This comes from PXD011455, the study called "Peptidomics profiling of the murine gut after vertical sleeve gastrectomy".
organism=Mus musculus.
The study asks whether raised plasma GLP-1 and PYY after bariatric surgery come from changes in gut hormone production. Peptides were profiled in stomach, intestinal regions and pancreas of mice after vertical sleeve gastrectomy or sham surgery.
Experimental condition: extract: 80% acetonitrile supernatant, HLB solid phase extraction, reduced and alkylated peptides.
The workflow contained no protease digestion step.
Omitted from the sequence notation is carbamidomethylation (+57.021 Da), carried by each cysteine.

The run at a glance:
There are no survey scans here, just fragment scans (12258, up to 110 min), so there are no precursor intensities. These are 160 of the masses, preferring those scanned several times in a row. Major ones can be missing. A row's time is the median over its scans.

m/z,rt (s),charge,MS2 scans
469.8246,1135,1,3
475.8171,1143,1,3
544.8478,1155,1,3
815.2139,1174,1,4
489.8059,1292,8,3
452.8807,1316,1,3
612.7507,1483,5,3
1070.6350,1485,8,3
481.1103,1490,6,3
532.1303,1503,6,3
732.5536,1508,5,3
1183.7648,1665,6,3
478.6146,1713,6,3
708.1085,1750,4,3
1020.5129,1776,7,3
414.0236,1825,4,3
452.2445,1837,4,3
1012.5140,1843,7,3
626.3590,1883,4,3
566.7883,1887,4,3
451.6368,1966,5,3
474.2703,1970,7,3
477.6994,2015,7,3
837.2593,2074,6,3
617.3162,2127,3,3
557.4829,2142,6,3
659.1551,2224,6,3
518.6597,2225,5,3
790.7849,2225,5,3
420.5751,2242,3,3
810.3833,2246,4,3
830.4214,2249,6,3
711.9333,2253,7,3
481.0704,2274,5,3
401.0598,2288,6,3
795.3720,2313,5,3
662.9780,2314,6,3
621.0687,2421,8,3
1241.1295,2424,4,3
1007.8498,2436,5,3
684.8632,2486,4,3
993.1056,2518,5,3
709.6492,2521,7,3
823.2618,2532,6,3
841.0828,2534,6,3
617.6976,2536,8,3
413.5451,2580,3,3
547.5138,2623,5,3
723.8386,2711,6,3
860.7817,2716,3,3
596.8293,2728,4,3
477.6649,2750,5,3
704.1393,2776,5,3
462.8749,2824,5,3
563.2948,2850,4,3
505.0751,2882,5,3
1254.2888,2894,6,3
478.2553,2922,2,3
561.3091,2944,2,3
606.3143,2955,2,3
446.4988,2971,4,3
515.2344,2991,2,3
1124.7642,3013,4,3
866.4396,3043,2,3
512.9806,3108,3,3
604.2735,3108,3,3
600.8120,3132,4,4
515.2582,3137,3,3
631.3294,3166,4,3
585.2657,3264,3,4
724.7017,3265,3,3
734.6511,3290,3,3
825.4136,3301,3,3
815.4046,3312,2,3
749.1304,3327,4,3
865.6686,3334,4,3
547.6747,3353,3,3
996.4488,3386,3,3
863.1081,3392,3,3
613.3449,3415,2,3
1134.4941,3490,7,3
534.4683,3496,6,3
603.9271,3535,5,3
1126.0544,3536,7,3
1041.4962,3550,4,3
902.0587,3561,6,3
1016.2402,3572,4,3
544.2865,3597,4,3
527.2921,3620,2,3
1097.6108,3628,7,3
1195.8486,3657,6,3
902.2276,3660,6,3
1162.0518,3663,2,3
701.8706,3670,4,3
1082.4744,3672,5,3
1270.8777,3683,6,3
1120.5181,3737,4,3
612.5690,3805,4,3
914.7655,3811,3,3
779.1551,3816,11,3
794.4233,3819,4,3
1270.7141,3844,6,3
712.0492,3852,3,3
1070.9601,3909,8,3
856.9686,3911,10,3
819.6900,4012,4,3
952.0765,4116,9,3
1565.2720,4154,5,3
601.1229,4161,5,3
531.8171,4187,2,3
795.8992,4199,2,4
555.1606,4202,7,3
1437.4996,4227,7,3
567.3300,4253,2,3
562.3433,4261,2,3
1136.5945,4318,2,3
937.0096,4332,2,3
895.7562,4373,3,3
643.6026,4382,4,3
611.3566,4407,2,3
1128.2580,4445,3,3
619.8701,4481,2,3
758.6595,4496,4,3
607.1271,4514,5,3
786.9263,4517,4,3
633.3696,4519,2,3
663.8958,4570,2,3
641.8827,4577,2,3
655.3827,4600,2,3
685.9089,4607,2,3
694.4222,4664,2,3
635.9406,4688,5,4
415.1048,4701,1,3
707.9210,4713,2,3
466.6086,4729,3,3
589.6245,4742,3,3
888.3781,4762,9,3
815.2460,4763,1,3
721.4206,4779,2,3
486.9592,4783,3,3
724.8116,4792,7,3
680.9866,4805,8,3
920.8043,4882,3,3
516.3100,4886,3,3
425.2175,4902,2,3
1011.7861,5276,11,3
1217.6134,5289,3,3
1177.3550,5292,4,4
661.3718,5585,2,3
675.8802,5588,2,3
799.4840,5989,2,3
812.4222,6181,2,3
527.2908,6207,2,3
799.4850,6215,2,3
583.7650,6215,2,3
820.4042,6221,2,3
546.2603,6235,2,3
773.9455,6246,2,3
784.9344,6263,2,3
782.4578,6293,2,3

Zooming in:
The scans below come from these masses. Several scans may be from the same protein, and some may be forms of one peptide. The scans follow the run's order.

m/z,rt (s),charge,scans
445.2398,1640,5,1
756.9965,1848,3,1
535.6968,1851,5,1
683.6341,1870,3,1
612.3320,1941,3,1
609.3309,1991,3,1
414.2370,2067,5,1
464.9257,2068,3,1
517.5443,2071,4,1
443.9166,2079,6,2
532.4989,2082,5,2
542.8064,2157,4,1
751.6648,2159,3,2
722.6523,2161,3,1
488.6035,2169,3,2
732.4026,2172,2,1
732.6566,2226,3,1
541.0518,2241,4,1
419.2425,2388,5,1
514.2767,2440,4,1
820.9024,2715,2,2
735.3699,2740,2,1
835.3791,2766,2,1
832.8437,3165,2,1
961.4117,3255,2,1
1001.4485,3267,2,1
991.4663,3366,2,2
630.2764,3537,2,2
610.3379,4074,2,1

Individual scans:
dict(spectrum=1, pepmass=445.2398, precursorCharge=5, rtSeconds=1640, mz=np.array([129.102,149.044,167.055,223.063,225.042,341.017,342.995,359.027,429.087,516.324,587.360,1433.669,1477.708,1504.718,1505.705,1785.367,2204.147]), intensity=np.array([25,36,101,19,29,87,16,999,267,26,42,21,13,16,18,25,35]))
Ranking:
#1 QSSVRGASRGFSSGSAIAGGVKR, low
Annotated peaks:
* 516.324 = y5
* 587.360 = y6
* 1433.669 = b15-18
* 1504.718 = b16-18
* 1505.705 = b16-17

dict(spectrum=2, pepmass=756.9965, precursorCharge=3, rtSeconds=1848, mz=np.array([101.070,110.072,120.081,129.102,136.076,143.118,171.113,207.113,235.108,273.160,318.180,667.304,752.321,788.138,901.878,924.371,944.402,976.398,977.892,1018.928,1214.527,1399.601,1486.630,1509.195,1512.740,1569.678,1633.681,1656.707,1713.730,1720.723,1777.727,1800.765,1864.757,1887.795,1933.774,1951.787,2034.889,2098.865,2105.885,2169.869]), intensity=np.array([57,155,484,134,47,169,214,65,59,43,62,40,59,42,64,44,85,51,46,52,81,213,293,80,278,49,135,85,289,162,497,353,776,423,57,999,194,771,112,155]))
Ranking:
#1 VAFSSGSM[Oxidation]SGGAGRCSSGGFGSRS, high
Annotated peaks:
* 120.081 = imm. F
* 143.118 = a2
* 171.113 = b2
* 207.113 = internal-FS-28
* 235.108 = internal-FS
* 318.180 = b3
* 667.304 = y7
* 924.371 = y20-17^2
* 944.402 = y21-64^2
* 976.398 = y21^2
* 1214.527 = y12
* 1399.601 = y15
* 1486.630 = y16
* 1569.678 = y17-64
* 1633.681 = y17
* 1656.707 = y18-64
* 1713.730 = y19-64
* 1720.723 = y18
* 1777.727 = y19
* 1800.765 = y20-64
* 1864.757 = y20
* 1887.795 = y21-64
* 1933.774 = y21-18
* 1951.787 = y21
* 2098.865 = y22
* 2105.885 = y23-64
* 2169.869 = y23

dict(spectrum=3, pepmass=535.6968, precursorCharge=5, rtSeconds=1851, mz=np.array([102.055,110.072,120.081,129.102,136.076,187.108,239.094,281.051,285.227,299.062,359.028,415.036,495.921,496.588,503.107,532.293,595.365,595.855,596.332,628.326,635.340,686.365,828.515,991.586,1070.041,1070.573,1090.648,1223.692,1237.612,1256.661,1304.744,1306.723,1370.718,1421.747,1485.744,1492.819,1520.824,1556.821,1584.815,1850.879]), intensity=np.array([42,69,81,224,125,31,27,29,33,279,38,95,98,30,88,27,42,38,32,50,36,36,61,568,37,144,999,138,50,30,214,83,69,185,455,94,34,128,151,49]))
Ranking:
#1 TEHAKRKTVTAM[Oxidation]DVVYALKRQGR, high
Annotated peaks:
* 102.055 = imm. E
* 110.072 = imm. H
* 136.076 = imm. Y
* 495.921 = b13^3
* 532.293 = p-17^5
* 595.365 = y10^2
* 828.515 = y7
* 991.586 = y8
* 1090.648 = y9
* 1223.692 = b11
* 1304.744 = y11
* 1306.723 = b12-64
* 1370.718 = b12
* 1421.747 = b13-64
* 1485.744 = b13
* 1520.824 = b14-64
* 1556.821 = a14
* 1584.815 = b14

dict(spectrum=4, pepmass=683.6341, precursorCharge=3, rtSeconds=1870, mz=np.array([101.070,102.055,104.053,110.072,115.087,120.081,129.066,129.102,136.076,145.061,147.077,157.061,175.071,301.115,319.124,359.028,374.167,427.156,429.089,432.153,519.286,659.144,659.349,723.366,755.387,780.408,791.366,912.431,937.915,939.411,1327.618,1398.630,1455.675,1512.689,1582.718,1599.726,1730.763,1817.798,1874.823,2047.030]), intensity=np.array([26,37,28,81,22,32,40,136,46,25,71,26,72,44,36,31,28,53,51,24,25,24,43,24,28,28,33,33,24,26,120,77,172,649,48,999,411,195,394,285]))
Ranking:
#1 SSGSMSGGAGRCSSGGFGSRSL, very high
Annotated peaks:
* 101.070 = internal-GA-28
* 104.053 = imm. M
* 120.081 = imm. F
* 129.066 = internal-GA
* 145.061 = internal-SG
* 147.077 = a2
* 157.061 = b2-18
* 175.071 = b2
* 301.115 = b4-18
* 319.124 = b4
* 432.153 = b5-18
* 519.286 = y5
* 780.408 = y8
* 791.366 = y17-18^2
* 937.915 = y20^2
* 1327.618 = y13
* 1455.675 = y15
* 1512.689 = y16
* 1582.718 = y17-17
* 1599.726 = y17
* 1730.763 = y18
* 1817.798 = y19
* 1874.823 = y20

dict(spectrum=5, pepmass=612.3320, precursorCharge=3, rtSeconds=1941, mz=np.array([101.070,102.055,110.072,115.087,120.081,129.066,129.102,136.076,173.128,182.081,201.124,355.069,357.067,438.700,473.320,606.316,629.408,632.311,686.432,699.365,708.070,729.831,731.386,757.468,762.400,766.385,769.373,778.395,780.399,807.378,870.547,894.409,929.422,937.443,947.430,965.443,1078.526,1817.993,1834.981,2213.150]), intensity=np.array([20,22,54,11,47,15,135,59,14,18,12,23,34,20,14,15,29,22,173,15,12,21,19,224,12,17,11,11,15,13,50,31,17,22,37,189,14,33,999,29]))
Ranking:
#1 GASRGFSSGSAIAGGVKRVA, high
Annotated peaks:
* 101.070 = a2
* 120.081 = imm. F
* 129.066 = b2
* 438.700 = b10-18^2
* 473.320 = y4
* 629.408 = y6
* 632.311 = b15^2
* 686.432 = y7
* 757.468 = y8
* 807.378 = b9
* 870.547 = y9
* 894.409 = b10
* 937.443 = a11
* 947.430 = b11-18
* 965.443 = b11
* 1078.526 = b12
* 1834.981 = p

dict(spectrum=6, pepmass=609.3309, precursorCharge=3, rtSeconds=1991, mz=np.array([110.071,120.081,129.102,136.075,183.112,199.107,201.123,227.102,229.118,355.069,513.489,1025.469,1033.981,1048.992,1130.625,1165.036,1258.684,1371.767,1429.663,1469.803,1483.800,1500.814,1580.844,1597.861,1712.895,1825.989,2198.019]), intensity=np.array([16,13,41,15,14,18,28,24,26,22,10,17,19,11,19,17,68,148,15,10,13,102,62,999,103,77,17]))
Ranking:
#1 IDPEIQKIRTAEREQ, high
Annotated peaks:
* 199.107 = internal-PE-28
* 201.123 = a2
* 227.102 = internal-PE
* 229.118 = b2
* 1130.625 = y9
* 1258.684 = y10
* 1371.767 = y11
* 1500.814 = y12
* 1580.844 = y13-17
* 1597.861 = y13
* 1712.895 = y14

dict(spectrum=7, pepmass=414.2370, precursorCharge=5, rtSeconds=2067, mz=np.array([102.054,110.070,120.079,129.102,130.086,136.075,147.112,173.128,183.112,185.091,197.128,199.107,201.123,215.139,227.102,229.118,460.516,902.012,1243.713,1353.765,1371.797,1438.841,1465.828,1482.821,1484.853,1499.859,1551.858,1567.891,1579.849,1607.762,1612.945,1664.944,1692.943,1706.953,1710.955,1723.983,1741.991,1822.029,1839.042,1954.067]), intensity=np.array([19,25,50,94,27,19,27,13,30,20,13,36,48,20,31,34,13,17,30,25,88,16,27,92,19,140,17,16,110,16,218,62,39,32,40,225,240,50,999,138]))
Relative to scan 6, this peptide measures about 241.18 Da heavier. Recurring here: that scan's b2. Moved by the same mass: that scan's y9 to 1371.797 (y11 here), y10 to 1499.859 (y12 here), y11 to 1612.945 (y13 here), y12 to 1741.991 (y14 here), y13 to 1839.042 (y15 here).
Ranking:
#1 IDPEIQKIRTAEREQIK, very high
Annotated peaks:
* 102.054 = imm. E
* 129.102 = y1-18
* 130.086 = y1-17
* 147.112 = y1
* 199.107 = internal-PE-28
* 201.123 = a2
* 227.102 = internal-PE
* 229.118 = b2
* 1243.713 = y10
* 1371.797 = y11
* 1499.859 = y12
* 1612.945 = y13
* 1723.983 = y14-18
* 1741.991 = y14
* 1822.029 = y15-17
* 1839.042 = y15
* 1954.067 = y16

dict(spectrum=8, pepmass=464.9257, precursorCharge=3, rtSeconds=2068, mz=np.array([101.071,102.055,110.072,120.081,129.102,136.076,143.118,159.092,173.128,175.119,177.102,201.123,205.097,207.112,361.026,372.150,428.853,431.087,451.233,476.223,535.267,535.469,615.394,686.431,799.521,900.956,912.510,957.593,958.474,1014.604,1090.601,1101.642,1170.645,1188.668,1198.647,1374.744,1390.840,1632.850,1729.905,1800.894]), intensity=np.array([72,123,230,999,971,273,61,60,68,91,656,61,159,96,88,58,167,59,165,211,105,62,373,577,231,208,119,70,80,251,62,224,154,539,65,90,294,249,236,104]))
Ranking:
#1 GFSSGSAIAGGVKRV, very high
Annotated peaks:
* 120.081 = imm. F
* 177.102 = a2
* 205.097 = b2
* 615.394 = y6
* 686.431 = y7
* 799.521 = y8
* 957.593 = y10
* 1014.604 = y11
* 1101.642 = y12
* 1170.645 = y13-18
* 1188.668 = y13

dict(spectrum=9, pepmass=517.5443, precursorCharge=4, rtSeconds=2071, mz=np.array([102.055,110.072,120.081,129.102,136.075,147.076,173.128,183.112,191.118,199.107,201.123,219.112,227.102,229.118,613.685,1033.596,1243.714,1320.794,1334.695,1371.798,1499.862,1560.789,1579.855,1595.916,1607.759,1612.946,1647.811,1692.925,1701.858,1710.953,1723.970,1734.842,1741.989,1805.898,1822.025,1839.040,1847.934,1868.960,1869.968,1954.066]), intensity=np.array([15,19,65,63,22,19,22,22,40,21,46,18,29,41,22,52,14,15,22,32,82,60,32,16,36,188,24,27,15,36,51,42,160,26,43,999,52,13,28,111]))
Same neutral mass as scan 7, in a different charge state and at about the same time. Recurring here: scan 7's b2, y10, y11, y12, y13, y14, y15 and y16.
Ranking:
#1 IDPEIQKIRTAEREQIK, high
Annotated peaks:
* 102.055 = imm. E
* 129.102 = y1-18
* 199.107 = internal-PE-28
* 201.123 = a2
* 227.102 = internal-PE
* 229.118 = b2
* 613.685 = y15^3
* 1243.714 = y10
* 1371.798 = y11
* 1499.862 = y12
* 1595.916 = y13-17
* 1612.946 = y13
* 1723.970 = y14-18
* 1741.989 = y14
* 1822.025 = y15-17
* 1839.040 = y15
* 1954.066 = y16

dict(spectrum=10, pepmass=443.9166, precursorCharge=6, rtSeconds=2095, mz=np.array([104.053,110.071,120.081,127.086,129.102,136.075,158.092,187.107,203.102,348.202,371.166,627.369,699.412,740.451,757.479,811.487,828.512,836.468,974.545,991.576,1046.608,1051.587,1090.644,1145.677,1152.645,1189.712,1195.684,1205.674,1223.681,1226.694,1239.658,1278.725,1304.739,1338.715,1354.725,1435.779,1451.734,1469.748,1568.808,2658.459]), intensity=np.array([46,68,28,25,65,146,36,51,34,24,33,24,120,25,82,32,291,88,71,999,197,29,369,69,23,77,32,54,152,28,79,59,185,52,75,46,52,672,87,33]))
Against scan 3, this peptide measures about 15.99 Da lighter. The peaks in common include that scan's b11, y7, y8, y9 and y11. Moved by the same mass: that scan's b12 to 1354.725, b13 to 1469.748, b14 to 1568.808.
Ranking:
#1 TEHAKRKTVTAMDVVYALKRQGR, high
Annotated peaks:
* 104.053 = imm. M
* 110.071 = imm. H
* 136.075 = imm. Y
* 158.092 = y1-17
* 203.102 = a2
* 627.369 = y5-17
* 740.451 = y6-17
* 757.479 = y6
* 811.487 = y7-17
* 828.512 = y7
* 974.545 = y8-17
* 991.576 = y8
* 1051.587 = b9
* 1090.644 = y9
* 1152.645 = b10
* 1189.712 = y10
* 1195.684 = a11
* 1205.674 = b11-18
* 1223.681 = b11
* 1304.739 = y11
* 1354.725 = b12
* 1435.779 = y12
* 1451.734 = b13-18
* 1469.748 = b13
* 1568.808 = b14
* 2658.459 = p

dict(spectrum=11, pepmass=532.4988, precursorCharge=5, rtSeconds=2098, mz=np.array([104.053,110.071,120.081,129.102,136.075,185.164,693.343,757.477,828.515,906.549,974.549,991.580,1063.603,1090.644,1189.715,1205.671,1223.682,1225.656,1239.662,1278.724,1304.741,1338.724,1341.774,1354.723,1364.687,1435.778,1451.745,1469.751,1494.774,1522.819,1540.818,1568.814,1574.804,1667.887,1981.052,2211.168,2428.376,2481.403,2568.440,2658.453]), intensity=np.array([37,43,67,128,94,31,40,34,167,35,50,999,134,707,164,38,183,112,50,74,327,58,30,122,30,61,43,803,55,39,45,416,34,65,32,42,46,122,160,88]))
The same neutral mass as scan 10, in a different charge state and at about the same time. Shared peaks include that scan's b14, y6, y7, y8, y9, y10, y11 and y12.
Ranking:
#1 TEHAKRKTVTAMDVVYALKRQGR, high
Annotated peaks:
* 104.053 = imm. M
* 110.071 = imm. H
* 136.075 = imm. Y
* 757.477 = y6
* 828.515 = y7
* 974.549 = y8-17
* 991.580 = y8
* 1090.644 = y9
* 1189.715 = y10
* 1205.671 = b11-18
* 1223.682 = b11
* 1304.741 = y11
* 1354.723 = b12
* 1435.778 = y12
* 1451.745 = b13-18
* 1469.751 = b13
* 1540.818 = a14
* 1568.814 = b14
* 1667.887 = b15
* 2428.376 = y21
* 2658.453 = p

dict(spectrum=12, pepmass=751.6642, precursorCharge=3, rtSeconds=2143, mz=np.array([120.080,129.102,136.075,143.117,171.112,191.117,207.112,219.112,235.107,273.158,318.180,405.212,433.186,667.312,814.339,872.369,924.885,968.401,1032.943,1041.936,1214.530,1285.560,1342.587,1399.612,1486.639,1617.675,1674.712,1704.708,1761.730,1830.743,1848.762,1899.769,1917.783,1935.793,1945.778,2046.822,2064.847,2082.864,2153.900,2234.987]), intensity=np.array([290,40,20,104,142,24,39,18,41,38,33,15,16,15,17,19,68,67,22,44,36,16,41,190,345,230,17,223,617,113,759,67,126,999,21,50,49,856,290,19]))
Compared with scan 2, this peptide measures about 16.00 Da lighter. Shared peaks include that scan's b2, b3, y7, y12, y15 and y16. Shifted by that mass: scan 2's y17 to 1617.675, y18 to 1704.708, y19 to 1761.730, y20 to 1848.762, y21 to 1935.793.
Ranking:
#1 VAFSSGSMSGGAGRCSSGGFGSRS, very high
Annotated peaks:
* 120.080 = imm. F
* 143.117 = a2
* 171.112 = b2
* 191.117 = internal-AF-28
* 207.112 = internal-FS-28
* 219.112 = internal-AF
* 235.107 = internal-FS
* 318.180 = b3
* 405.212 = b4
* 667.312 = y7
* 872.369 = y19-18^2
* 924.885 = y20^2
* 968.401 = b11
* 1041.936 = y22^2
* 1214.530 = y12
* 1285.560 = y13
* 1342.587 = y14
* 1399.612 = y15
* 1486.639 = y16
* 1617.675 = y17
* 1704.708 = y18
* 1761.730 = y19
* 1830.743 = b20-17
* 1848.762 = y20
* 1917.783 = y21-18
* 1935.793 = y21
* 2064.847 = y22-18
* 2082.864 = y22
* 2153.900 = y23

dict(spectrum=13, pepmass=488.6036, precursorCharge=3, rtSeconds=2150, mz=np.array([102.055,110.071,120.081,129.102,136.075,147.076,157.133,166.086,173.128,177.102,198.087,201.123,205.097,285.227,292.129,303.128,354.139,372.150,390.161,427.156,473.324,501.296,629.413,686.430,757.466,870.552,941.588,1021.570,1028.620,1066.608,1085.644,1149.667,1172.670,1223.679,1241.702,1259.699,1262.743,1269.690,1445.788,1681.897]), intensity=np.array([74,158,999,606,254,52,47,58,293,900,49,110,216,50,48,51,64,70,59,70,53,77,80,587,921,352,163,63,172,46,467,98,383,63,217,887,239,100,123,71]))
Relative to scan 8, this peptide measures about 71.03 Da heavier. Recurring here: that scan's b2. Shifted by that mass: that scan's y6 to 686.430 (y7 here), y7 to 757.466 (y8 here), y8 to 870.552 (y9 here), y10 to 1028.620 (y11 here), y11 to 1085.644 (y12 here).
Ranking:
#1 GFSSGSAIAGGVKRVA, very high
Annotated peaks:
* 120.081 = imm. F
* 177.102 = a2
* 205.097 = b2
* 292.129 = b3
* 303.128 = internal-SGSA
* 473.324 = y4
* 629.413 = y6
* 686.430 = y7
* 757.466 = y8
* 870.552 = y9
* 941.588 = y10
* 1028.620 = y11
* 1085.644 = y12
* 1172.670 = y13
* 1241.702 = y14-18
* 1259.699 = y14

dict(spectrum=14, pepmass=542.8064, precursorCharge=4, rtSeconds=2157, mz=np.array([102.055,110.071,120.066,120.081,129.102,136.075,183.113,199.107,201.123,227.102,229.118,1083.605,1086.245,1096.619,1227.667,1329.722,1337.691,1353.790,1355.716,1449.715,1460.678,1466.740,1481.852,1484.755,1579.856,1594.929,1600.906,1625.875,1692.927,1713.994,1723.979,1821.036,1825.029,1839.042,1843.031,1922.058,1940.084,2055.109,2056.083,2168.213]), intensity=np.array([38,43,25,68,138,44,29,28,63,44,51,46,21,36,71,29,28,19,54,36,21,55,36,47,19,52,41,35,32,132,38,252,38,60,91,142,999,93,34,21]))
Compared with scan 7, this peptide measures about 101.05 Da heavier. Recurring here: scan 7's b2. Shifted by that mass: that scan's y12 to 1600.906 (y13 here), y13 to 1713.994 (y14 here), y14 to 1843.031 (y15 here), y15 to 1940.084 (y16 here), y16 to 2055.109 (y17 here).
Ranking:
#1 IDPEIQKIRTAEREQIKT, high
Annotated peaks:
* 102.055 = y1-18
* 120.066 = y1
* 199.107 = internal-PE-28
* 201.123 = a2
* 227.102 = internal-PE
* 229.118 = b2
* 1600.906 = y13
* 1713.994 = y14
* 1825.029 = y15-18
* 1843.031 = y15
* 1922.058 = y16-18
* 1940.084 = y16
* 2055.109 = y17

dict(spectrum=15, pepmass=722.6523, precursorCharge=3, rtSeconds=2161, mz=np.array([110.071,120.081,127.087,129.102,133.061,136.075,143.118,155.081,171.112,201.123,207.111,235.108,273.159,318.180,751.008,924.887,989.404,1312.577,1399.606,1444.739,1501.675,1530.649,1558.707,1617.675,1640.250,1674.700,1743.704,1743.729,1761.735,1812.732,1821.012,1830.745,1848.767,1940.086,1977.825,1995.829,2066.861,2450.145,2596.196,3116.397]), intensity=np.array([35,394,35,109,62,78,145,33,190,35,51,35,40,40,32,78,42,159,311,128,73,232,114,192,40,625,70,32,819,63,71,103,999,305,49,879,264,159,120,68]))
Relative to scan 12, this peptide measures about 87.04 Da lighter. The peaks in common include scan 12's b2 and b3. Moved by the same mass: scan 12's y15 to 1312.577 (y14 here), y16 to 1399.606 (y15 here), y17 to 1530.649 (y16 here), y18 to 1617.675 (y17 here), y19 to 1674.700 (y18 here).
Ranking:
#1 VAFSSGSMSGGAGRCSSGGFGSR, high
Annotated peaks:
* 120.081 = imm. F
* 143.118 = a2
* 171.112 = b2
* 207.111 = internal-FS-28
* 235.108 = internal-FS
* 318.180 = b3
* 924.887 = y20^2
* 1312.577 = y14
* 1399.606 = y15
* 1530.649 = y16
* 1617.675 = y17
* 1674.700 = y18
* 1743.729 = y19-18
* 1761.735 = y19
* 1830.745 = b20-17
* 1848.767 = y20
* 1977.825 = y21-18
* 1995.829 = y21
* 2066.861 = y22

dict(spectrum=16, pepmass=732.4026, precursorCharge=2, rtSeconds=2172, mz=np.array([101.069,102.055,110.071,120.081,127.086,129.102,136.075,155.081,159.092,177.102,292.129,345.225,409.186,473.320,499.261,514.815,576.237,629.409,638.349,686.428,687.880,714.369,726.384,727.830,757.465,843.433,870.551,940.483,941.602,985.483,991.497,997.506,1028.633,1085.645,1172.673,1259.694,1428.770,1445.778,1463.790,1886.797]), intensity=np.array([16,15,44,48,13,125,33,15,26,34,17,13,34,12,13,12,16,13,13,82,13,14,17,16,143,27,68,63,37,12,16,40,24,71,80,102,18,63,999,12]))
The same neutral mass as scan 13, at another charge and at about the same time. The peaks in common include scan 13's y7, y8, y9, y10, y11, y12, y13 and y14.
Ranking:
#1 GFSSGSAIAGGVKRVA, very high
Annotated peaks:
* 120.081 = imm. F
* 177.102 = a2
* 292.129 = b3
* 345.225 = y3
* 473.320 = y4
* 514.815 = y11^2
* 576.237 = b7-18
* 629.409 = y6
* 638.349 = b14^2
* 686.428 = y7
* 687.880 = b15^2
* 757.465 = y8
* 870.551 = y9
* 941.602 = y10
* 991.497 = b12
* 1028.633 = y11
* 1085.645 = y12
* 1172.673 = y13
* 1259.694 = y14
* 1463.790 = p

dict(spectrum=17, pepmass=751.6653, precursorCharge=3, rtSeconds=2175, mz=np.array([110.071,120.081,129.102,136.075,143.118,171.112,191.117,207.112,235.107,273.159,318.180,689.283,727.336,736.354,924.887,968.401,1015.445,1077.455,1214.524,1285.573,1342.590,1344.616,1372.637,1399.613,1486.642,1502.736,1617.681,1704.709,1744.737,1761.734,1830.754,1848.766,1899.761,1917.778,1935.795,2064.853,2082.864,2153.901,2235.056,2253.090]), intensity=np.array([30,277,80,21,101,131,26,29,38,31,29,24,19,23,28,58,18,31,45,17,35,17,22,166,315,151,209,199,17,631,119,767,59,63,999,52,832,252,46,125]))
The same precursor as scan 12. The peaks in common include scan 12's y17, y18, y19, y20, y20^2, y21, y22 and y23.
Ranking:
#1 VAFSSGSMSGGAGRCSSGGFGSRS, very high
Annotated peaks:
* 120.081 = imm. F
* 143.118 = a2
* 171.112 = b2
* 207.112 = internal-FS-28
* 235.107 = internal-FS
* 318.180 = b3
* 924.887 = y20^2
* 1077.455 = y23^2
* 1214.524 = y12
* 1285.573 = y13
* 1342.590 = y14
* 1399.613 = y15
* 1486.642 = y16
* 1617.681 = y17
* 1704.709 = y18
* 1761.734 = y19
* 1830.754 = b20-17
* 1848.766 = y20
* 1917.778 = y21-18
* 1935.795 = y21
* 2064.853 = y22-18
* 2082.864 = y22
* 2153.901 = y23

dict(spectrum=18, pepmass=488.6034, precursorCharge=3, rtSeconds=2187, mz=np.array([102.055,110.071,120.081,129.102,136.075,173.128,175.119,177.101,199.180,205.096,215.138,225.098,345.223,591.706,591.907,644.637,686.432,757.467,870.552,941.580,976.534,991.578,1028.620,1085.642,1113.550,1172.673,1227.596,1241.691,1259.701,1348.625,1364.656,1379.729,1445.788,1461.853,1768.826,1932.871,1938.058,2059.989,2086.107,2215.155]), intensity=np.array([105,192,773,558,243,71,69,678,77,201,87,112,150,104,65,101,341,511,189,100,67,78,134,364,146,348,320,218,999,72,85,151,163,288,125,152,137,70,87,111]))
Same precursor as scan 13. Shared peaks include that scan's y7, y8, y9, y10, y11, y12, y13 and y14.
Ranking:
#1 GFSSGSAIAGGVKRVA, very high
Annotated peaks:
* 120.081 = imm. F
* 177.101 = a2
* 205.096 = b2
* 345.223 = y3
* 686.432 = y7
* 757.467 = y8
* 870.552 = y9
* 941.580 = y10
* 1028.620 = y11
* 1085.642 = y12
* 1172.673 = y13
* 1241.691 = y14-18
* 1259.701 = y14

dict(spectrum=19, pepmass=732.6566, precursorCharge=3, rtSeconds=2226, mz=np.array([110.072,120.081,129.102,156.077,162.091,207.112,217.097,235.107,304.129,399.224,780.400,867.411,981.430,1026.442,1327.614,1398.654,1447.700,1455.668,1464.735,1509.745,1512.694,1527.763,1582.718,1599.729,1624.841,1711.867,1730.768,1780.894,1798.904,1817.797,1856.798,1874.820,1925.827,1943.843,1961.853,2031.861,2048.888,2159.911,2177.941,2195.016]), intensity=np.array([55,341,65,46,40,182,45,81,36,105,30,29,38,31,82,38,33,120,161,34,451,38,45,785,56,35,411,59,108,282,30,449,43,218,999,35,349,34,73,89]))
Compared with scan 4, this peptide measures about 147.07 Da heavier. Shared peaks include that scan's y8, y13, y15, y16, y17, y18, y19 and y20.
Ranking:
#1 FSSGSMSGGAGRCSSGGFGSRSL, very high
Annotated peaks:
* 120.081 = imm. F
* 207.112 = a2
* 217.097 = b2-18
* 235.107 = b2
* 304.129 = b3-18
* 780.400 = y8
* 981.430 = y21^2
* 1327.614 = y13
* 1398.654 = y14
* 1455.668 = y15
* 1512.694 = y16
* 1599.729 = y17
* 1730.768 = y18
* 1817.797 = y19
* 1856.798 = y20-18
* 1874.820 = y20
* 1943.843 = y21-18
* 1961.853 = y21
* 2031.861 = y22-17
* 2048.888 = y22

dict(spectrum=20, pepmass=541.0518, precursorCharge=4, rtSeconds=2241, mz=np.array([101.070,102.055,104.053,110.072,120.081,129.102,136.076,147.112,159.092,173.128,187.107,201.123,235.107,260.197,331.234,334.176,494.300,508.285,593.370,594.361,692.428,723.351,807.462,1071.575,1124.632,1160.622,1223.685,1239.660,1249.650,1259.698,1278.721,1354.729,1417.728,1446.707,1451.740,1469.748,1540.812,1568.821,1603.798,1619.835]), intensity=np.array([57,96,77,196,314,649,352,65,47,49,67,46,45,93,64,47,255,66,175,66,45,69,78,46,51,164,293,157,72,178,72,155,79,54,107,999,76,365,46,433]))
Relative to scan 10, this peptide measures about 497.28 Da lighter. Recurring here: that scan's b11, b12, b13 and b14. Moved by the same mass: scan 10's y6 to 260.197 (y2 here), y7 to 331.234 (y3 here), y8 to 494.300 (y4 here), y9 to 593.370 (y5 here), y10 to 692.428 (y6 here).
Ranking:
#1 TEHAKRKTVTAMDVVYALK, high
Annotated peaks:
* 102.055 = imm. E
* 104.053 = imm. M
* 110.072 = imm. H
* 129.102 = y1-18
* 136.076 = imm. Y
* 147.112 = y1
* 173.128 = internal-TV-28
* 201.123 = internal-TV
* 235.107 = internal-YA
* 260.197 = y2
* 331.234 = y3
* 334.176 = internal-VYA
* 494.300 = y4
* 593.370 = y5
* 692.428 = y6
* 807.462 = y7
* 1223.685 = b11
* 1354.729 = b12
* 1451.740 = b13-18
* 1469.748 = b13
* 1568.821 = b14

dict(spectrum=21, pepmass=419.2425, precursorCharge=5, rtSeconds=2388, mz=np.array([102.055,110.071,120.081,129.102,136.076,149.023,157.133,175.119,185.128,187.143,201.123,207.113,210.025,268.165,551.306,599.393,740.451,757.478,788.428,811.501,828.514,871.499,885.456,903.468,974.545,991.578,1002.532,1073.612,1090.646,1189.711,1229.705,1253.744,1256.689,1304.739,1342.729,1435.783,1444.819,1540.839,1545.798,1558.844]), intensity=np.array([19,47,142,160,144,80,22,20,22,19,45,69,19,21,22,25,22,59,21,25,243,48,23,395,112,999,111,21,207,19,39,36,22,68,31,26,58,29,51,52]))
Relative to scan 10, the neutral mass is about 566.28 Da lighter. The peaks in common include that scan's y6, y7, y8, y9, y10, y11 and y12. Shifted by that mass: scan 10's b13 to 903.468 (b8 here), b14 to 1002.532 (b9 here).
Ranking:
#1 RKTVTAMDVVYALKRQGR, high
Annotated peaks:
* 136.076 = imm. Y
* 157.133 = internal-AL-28
* 175.119 = y1
* 185.128 = internal-AL
* 201.123 = internal-TV
* 551.306 = b10^2
* 740.451 = y6-17
* 757.478 = y6
* 828.514 = y7
* 885.456 = b8-18
* 903.468 = b8
* 974.545 = y8-17
* 991.578 = y8
* 1002.532 = b9
* 1073.612 = y9-17
* 1090.646 = y9
* 1189.711 = y10
* 1304.739 = y11
* 1435.783 = y12

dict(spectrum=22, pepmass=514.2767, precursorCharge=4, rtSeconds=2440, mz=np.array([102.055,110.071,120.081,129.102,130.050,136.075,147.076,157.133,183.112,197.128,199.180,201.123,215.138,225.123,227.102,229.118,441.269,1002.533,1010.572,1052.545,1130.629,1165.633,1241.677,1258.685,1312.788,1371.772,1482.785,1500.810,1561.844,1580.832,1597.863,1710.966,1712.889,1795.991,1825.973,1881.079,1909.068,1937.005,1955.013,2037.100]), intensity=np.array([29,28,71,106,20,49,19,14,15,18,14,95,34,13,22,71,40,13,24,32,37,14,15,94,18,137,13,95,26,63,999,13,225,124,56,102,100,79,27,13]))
Against scan 6, the neutral mass is about 228.11 Da heavier. Shared peaks include that scan's y9, y10, y11, y12, y13 and y14.
Ranking:
#1 VEIDPEIQKIRTAEREQ, very high
Annotated peaks:
* 102.055 = imm. E
* 130.050 = y1-17
* 147.076 = y1
* 201.123 = a2
* 227.102 = internal-PE
* 229.118 = b2
* 1002.533 = y8
* 1130.629 = y9
* 1258.685 = y10
* 1371.772 = y11
* 1500.810 = y12
* 1580.832 = y13-17
* 1597.863 = y13
* 1712.889 = y14
* 1825.973 = y15
* 1937.005 = y16-18
* 1955.013 = y16

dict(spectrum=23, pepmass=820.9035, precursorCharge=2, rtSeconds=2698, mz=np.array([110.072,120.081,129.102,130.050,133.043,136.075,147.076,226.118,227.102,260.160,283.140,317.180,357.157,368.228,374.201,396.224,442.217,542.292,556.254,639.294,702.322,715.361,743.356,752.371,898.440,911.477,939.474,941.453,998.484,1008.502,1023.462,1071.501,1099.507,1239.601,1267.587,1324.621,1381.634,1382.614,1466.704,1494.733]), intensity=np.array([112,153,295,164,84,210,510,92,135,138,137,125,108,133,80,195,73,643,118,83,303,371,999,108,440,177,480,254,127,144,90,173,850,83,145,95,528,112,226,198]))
Ranking:
#1 NGRGGPGFPVCPAGGIQ, very high
Annotated peaks:
* 120.081 = imm. F
* 130.050 = y1-17
* 133.043 = imm. C(cam)
* 147.076 = y1
* 226.118 = internal-PAG
* 260.160 = y2
* 283.140 = internal-PAGG
* 317.180 = y3
* 357.157 = internal-PVC
* 374.201 = y4
* 396.224 = internal-PAGGI
* 442.217 = b5
* 542.292 = y6
* 702.322 = y7
* 715.361 = a8
* 743.356 = b8
* 898.440 = y9
* 911.477 = a10
* 939.474 = b10
* 1099.507 = b11
* 1239.601 = a13
* 1267.587 = b13
* 1324.621 = b14
* 1381.634 = b15
* 1494.733 = b16

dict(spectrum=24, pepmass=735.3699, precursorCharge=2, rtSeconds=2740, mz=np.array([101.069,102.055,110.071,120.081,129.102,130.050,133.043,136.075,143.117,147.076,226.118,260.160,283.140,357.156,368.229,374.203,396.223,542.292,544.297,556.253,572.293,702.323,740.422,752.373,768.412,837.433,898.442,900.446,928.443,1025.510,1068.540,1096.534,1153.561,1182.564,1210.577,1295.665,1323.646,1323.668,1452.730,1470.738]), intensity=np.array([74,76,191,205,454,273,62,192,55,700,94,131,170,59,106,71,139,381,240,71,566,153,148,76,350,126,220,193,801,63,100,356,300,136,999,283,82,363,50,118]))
Compared with scan 23, the neutral mass is about 171.07 Da lighter. Recurring here: scan 23's y1, y2, y4, y6, y7 and y9. Moved by the same mass: that scan's b8 to 572.293 (b6 here), b10 to 768.412 (b8 here), b11 to 928.443 (b9 here), b13 to 1096.534 (b11 here), b14 to 1153.561 (b12 here).
Ranking:
#1 RGGPGFPVCPAGGIQ, very high
Annotated peaks:
* 101.069 = imm. Q
* 120.081 = imm. F
* 130.050 = y1-17
* 133.043 = imm. C(cam)
* 147.076 = y1
* 226.118 = internal-PAG
* 260.160 = y2
* 283.140 = internal-PAGG
* 357.156 = internal-PVC
* 374.203 = y4
* 396.223 = internal-PAGGI
* 542.292 = y6
* 544.297 = a6
* 572.293 = b6
* 702.323 = y7
* 740.422 = a8
* 768.412 = b8
* 898.442 = y9
* 900.446 = a9
* 928.443 = b9
* 1068.540 = a11
* 1096.534 = b11
* 1153.561 = b12
* 1182.564 = y12-17
* 1210.577 = b13
* 1295.665 = a14
* 1323.668 = b14

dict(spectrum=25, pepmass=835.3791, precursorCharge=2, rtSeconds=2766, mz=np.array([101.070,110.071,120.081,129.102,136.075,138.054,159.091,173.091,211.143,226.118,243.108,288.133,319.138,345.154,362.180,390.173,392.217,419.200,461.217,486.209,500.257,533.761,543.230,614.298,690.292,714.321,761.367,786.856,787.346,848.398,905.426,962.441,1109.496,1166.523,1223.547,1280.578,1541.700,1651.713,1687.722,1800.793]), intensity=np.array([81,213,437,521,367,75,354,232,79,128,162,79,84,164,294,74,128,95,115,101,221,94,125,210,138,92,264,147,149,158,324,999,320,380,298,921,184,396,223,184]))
Ranking:
#1 GAGGFGGGFGGSFNGRGGPG, very high
Annotated peaks:
* 101.070 = a2
* 120.081 = imm. F
* 173.091 = y2
* 243.108 = b4
* 319.138 = internal-FNG
* 362.180 = a5
* 390.173 = b5
* 486.209 = b7-18
* 500.257 = y6
* 543.230 = b8-18
* 614.298 = y7
* 690.292 = b9-18
* 714.321 = y16^2
* 761.367 = y8
* 848.398 = y9
* 905.426 = y10
* 962.441 = y11
* 1109.496 = y12
* 1166.523 = y13
* 1223.547 = y14
* 1280.578 = y15
* 1541.700 = y18

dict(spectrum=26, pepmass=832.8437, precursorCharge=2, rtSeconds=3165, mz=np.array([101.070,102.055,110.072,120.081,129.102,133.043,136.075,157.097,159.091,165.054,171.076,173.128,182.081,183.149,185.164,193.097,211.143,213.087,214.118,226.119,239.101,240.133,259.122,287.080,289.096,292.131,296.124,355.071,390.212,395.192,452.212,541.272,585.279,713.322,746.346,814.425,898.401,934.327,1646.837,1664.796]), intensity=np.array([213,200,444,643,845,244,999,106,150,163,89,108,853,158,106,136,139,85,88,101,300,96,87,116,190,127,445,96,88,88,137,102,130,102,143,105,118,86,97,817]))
Ranking:
#1 GSCQGGGYGGAGGFGVGGY, high
Annotated peaks:
* 101.070 = imm. Q
* 120.081 = imm. F
* 129.102 = internal-GV-28
* 133.043 = imm. C(cam)
* 136.075 = imm. Y
* 157.097 = internal-GV
* 182.081 = y1
* 214.118 = internal-GVG
* 239.101 = y2
* 287.080 = b3-18
* 289.096 = internal-CQ
* 296.124 = y3
* 395.192 = y4
* 452.212 = y5
* 713.322 = y8
* 898.401 = y11

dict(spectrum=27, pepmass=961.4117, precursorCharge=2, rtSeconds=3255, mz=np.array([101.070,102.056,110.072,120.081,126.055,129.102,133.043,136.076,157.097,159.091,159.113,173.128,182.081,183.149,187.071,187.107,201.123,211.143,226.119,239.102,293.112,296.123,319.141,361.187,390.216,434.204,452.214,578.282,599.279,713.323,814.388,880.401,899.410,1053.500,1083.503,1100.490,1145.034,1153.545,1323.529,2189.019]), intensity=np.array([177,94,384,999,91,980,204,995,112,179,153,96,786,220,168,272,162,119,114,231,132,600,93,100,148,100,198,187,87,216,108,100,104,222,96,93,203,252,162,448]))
Relative to scan 26, this peptide measures about 257.14 Da heavier. Recurring here: that scan's y1, y2, y3, y5 and y8.
Ranking:
#1 SVAGSCQGGGYGGAGGFGVGGY, high
Annotated peaks:
* 101.070 = imm. Q
* 120.081 = imm. F
* 129.102 = internal-GV-28
* 133.043 = imm. C(cam)
* 136.076 = imm. Y
* 157.097 = internal-GV
* 159.113 = a2
* 182.081 = y1
* 187.107 = b2
* 239.102 = y2
* 296.123 = y3
* 319.141 = internal-GGFG
* 361.187 = internal-GFGV
* 452.214 = y5
* 599.279 = y6
* 713.323 = y8
* 1323.529 = b16

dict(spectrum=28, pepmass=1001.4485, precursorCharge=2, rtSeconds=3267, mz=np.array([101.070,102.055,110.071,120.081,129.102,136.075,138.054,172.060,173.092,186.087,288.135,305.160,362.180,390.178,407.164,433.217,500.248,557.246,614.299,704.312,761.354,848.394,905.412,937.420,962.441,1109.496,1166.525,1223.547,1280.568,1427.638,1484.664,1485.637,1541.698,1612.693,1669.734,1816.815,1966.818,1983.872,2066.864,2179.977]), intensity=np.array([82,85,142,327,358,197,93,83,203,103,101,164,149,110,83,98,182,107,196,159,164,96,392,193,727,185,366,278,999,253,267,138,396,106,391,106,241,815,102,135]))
Against scan 25, this peptide measures about 332.14 Da heavier. Recurring here: that scan's y9, y10, y11, y12, y13, y14, y15 and y18.
Ranking:
#1 GAGFGAGGFGGGFGGSFNGRGGPG, very high
Annotated peaks:
* 101.070 = a2
* 120.081 = imm. F
* 173.092 = y2
* 186.087 = b3
* 362.180 = a5
* 390.178 = b5
* 500.248 = y6
* 557.246 = b8-18
* 614.299 = y7
* 704.312 = b9-18
* 761.354 = y8
* 848.394 = y9
* 905.412 = y10
* 937.420 = y22^2
* 962.441 = y11
* 1109.496 = y12
* 1166.525 = y13
* 1223.547 = y14
* 1280.568 = y15
* 1427.638 = y16
* 1484.664 = y17
* 1485.637 = b18-17
* 1541.698 = y18
* 1669.734 = y20
* 1816.815 = y21

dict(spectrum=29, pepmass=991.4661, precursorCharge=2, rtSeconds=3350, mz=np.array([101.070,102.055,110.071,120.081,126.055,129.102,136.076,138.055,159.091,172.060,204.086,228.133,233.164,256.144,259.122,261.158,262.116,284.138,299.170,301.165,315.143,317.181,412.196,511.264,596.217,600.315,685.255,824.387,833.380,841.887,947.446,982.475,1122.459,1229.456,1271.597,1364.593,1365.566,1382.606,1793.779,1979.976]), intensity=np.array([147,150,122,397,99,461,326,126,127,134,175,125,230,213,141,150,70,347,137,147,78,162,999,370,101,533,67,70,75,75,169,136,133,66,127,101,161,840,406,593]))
Ranking:
#1 IFGGFNCEKNSQPWQVA, high
Annotated peaks:
* 101.070 = imm. Q
* 102.055 = imm. E
* 120.081 = imm. F
* 159.091 = imm. W
* 233.164 = a2
* 261.158 = b2
* 262.116 = internal-FGG
* 299.170 = y3-18
* 317.181 = y3
* 412.196 = internal-QPW
* 511.264 = internal-PWQV
* 600.315 = y5
* 824.387 = b14-18^2
* 833.380 = b14^2
* 982.475 = p-18^2
* 1364.593 = b12-18
* 1365.566 = b12-17
* 1382.606 = b12
* 1793.779 = b15

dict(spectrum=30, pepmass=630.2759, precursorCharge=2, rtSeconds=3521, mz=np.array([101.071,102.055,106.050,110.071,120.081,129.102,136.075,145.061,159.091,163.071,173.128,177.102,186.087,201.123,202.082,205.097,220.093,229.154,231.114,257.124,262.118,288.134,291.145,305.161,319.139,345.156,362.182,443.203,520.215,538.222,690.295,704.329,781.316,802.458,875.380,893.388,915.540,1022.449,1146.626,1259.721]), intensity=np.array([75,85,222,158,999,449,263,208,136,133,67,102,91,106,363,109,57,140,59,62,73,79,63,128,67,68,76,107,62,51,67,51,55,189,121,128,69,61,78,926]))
Relative to scan 28, the neutral mass is about 742.35 Da lighter. Recurring here: scan 28's b3. Shifted by that mass: scan 28's y9 to 106.050 (y1 here), y10 to 163.071 (y2 here), y11 to 220.093 (y3 here), y15 to 538.222 (y7 here).
Ranking:
#1 GAGFGAGGFGGGFGGS, high
Annotated peaks:
* 101.071 = a2
* 106.050 = y1
* 120.081 = imm. F
* 145.061 = y2-18
* 163.071 = y2
* 177.102 = internal-GF-28
* 186.087 = b3
* 202.082 = y3-18
* 205.097 = internal-GF
* 220.093 = y3
* 262.118 = internal-GFG
* 319.139 = internal-GGFG
* 443.203 = b6-18
* 520.215 = y7-18
* 538.222 = y7
* 875.380 = b12-18
* 893.388 = b12
* 1022.449 = b13-18

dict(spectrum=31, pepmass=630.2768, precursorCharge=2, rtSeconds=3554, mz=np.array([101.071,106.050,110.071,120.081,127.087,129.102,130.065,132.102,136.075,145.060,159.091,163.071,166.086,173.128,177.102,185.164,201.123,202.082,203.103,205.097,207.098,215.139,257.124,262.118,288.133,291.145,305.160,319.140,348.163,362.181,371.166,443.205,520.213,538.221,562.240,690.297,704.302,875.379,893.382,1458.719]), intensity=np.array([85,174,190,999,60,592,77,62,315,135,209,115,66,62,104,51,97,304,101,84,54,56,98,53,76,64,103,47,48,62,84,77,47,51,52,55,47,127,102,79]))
The same precursor as scan 30. Recurring here: that scan's b12, y1, y2 and y7.
Ranking:
#1 GAGFGAGGFGGGFGGS, high
Annotated peaks:
* 101.071 = a2
* 106.050 = y1
* 120.081 = imm. F
* 145.060 = y2-18
* 163.071 = y2
* 177.102 = internal-GF-28
* 202.082 = y3-18
* 205.097 = internal-GF
* 262.118 = internal-GFG
* 319.140 = internal-GGFG
* 443.205 = b6-18
* 520.213 = y7-18
* 538.221 = y7
* 704.302 = b9-18
* 875.379 = b12-18
* 893.382 = b12

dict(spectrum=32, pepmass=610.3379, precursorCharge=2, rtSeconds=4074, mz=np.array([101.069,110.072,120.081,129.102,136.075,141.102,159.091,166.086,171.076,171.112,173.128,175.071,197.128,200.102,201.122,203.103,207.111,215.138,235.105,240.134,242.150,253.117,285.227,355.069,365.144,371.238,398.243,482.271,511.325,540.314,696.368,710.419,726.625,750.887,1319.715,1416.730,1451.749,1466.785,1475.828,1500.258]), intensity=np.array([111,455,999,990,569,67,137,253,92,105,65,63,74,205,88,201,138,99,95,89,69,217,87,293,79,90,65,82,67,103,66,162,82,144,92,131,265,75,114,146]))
Ranking:
#1 AQLGAVVAVASSF, high
Annotated peaks:
* 101.069 = imm. Q
* 120.081 = imm. F
* 166.086 = y1
* 200.102 = b2
* 235.105 = y2-18
* 242.150 = internal-LGA
* 253.117 = y2
* 540.314 = b6
* 710.419 = b8

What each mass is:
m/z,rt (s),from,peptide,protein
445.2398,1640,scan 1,QSSVRGASRGFSSGSAIAGGVKR (uncertain),"Krt4 (or a close relative), a contaminant, if the peptide is right"
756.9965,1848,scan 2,VAFSSGSM[Oxidation]SGGAGRCSSGGFGSRS,"Krt4 (or a close relative), a contaminant"
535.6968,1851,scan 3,TEHAKRKTVTAM[Oxidation]DVVYALKRQGR,H4c1
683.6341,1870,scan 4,SSGSMSGGAGRCSSGGFGSRSL,"Krt4 (or a close relative), a contaminant"
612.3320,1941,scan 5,GASRGFSSGSAIAGGVKRVA,"Krt4 (or a close relative), a contaminant"
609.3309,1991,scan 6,IDPEIQKIRTAEREQ,"Krt4 (or a close relative), a contaminant"
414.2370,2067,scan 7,IDPEIQKIRTAEREQIK,"Krt4 (or a close relative), a contaminant"
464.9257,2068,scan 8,GFSSGSAIAGGVKRV,"Krt4 (or a close relative), a contaminant"
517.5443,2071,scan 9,IDPEIQKIRTAEREQIK,"Krt4 (or a close relative), a contaminant"
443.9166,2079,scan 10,TEHAKRKTVTAMDVVYALKRQGR,H4c1
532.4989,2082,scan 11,TEHAKRKTVTAMDVVYALKRQGR,H4c1
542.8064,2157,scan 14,IDPEIQKIRTAEREQIKT,"Krt4 (or a close relative), a contaminant"
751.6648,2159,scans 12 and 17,VAFSSGSMSGGAGRCSSGGFGSRS,"Krt4 (or a close relative), a contaminant"
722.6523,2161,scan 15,VAFSSGSMSGGAGRCSSGGFGSR,"Krt4 (or a close relative), a contaminant"
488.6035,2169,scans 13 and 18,GFSSGSAIAGGVKRVA,"Krt4 (or a close relative), a contaminant"
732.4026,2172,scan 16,GFSSGSAIAGGVKRVA,"Krt4 (or a close relative), a contaminant"
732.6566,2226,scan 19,FSSGSMSGGAGRCSSGGFGSRSL,"Krt4 (or a close relative), a contaminant"
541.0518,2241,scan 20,TEHAKRKTVTAMDVVYALK,H4c1
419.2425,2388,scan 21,RKTVTAMDVVYALKRQGR,H4c1
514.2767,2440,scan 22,VEIDPEIQKIRTAEREQ,"Krt4 (or a close relative), a contaminant"
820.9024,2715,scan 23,NGRGGPGFPVCPAGGIQ,"Krt4 (or a close relative), a contaminant"
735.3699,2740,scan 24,RGGPGFPVCPAGGIQ,"Krt4 (or a close relative), a contaminant"
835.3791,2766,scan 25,GAGGFGGGFGGSFNGRGGPG,"Krt4 (or a close relative), a contaminant"
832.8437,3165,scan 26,GSCQGGGYGGAGGFGVGGY,"Krt4 (or a close relative), a contaminant"
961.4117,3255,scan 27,SVAGSCQGGGYGGAGGFGVGGY,"Krt4 (or a close relative), a contaminant"
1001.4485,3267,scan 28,GAGFGAGGFGGGFGGSFNGRGGPG,"Krt4 (or a close relative), a contaminant"
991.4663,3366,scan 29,IFGGFNCEKNSQPWQVA,Klk1b5
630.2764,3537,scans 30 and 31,GAGFGAGGFGGGFGGS,"Krt4 (or a close relative), a contaminant"
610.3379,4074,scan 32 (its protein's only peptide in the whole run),AQLGAVVAVASSF,Erlin2 (rests on one peptide)

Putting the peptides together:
- Scans 2, 4, 5, 6, 7, 8, 9, 12, 13, 14, 15, 16, 17, 18, 19, 22, 23, 24, 25, 26, 27, 28, 30 and 31: 18 peptides of Keratin, type II cytoskeletal 4 (Krt4, P07744), a common contaminant. These scans cover residues 10-52, 64-119 and 133-152 of its 525 residues. Scan 1 may belong here too.
- Scans 3, 10, 11, 20 and 21: 3 peptides of Histone H4 (H4c1, P62806). These scans cover residues 74-96 of its 103 residues.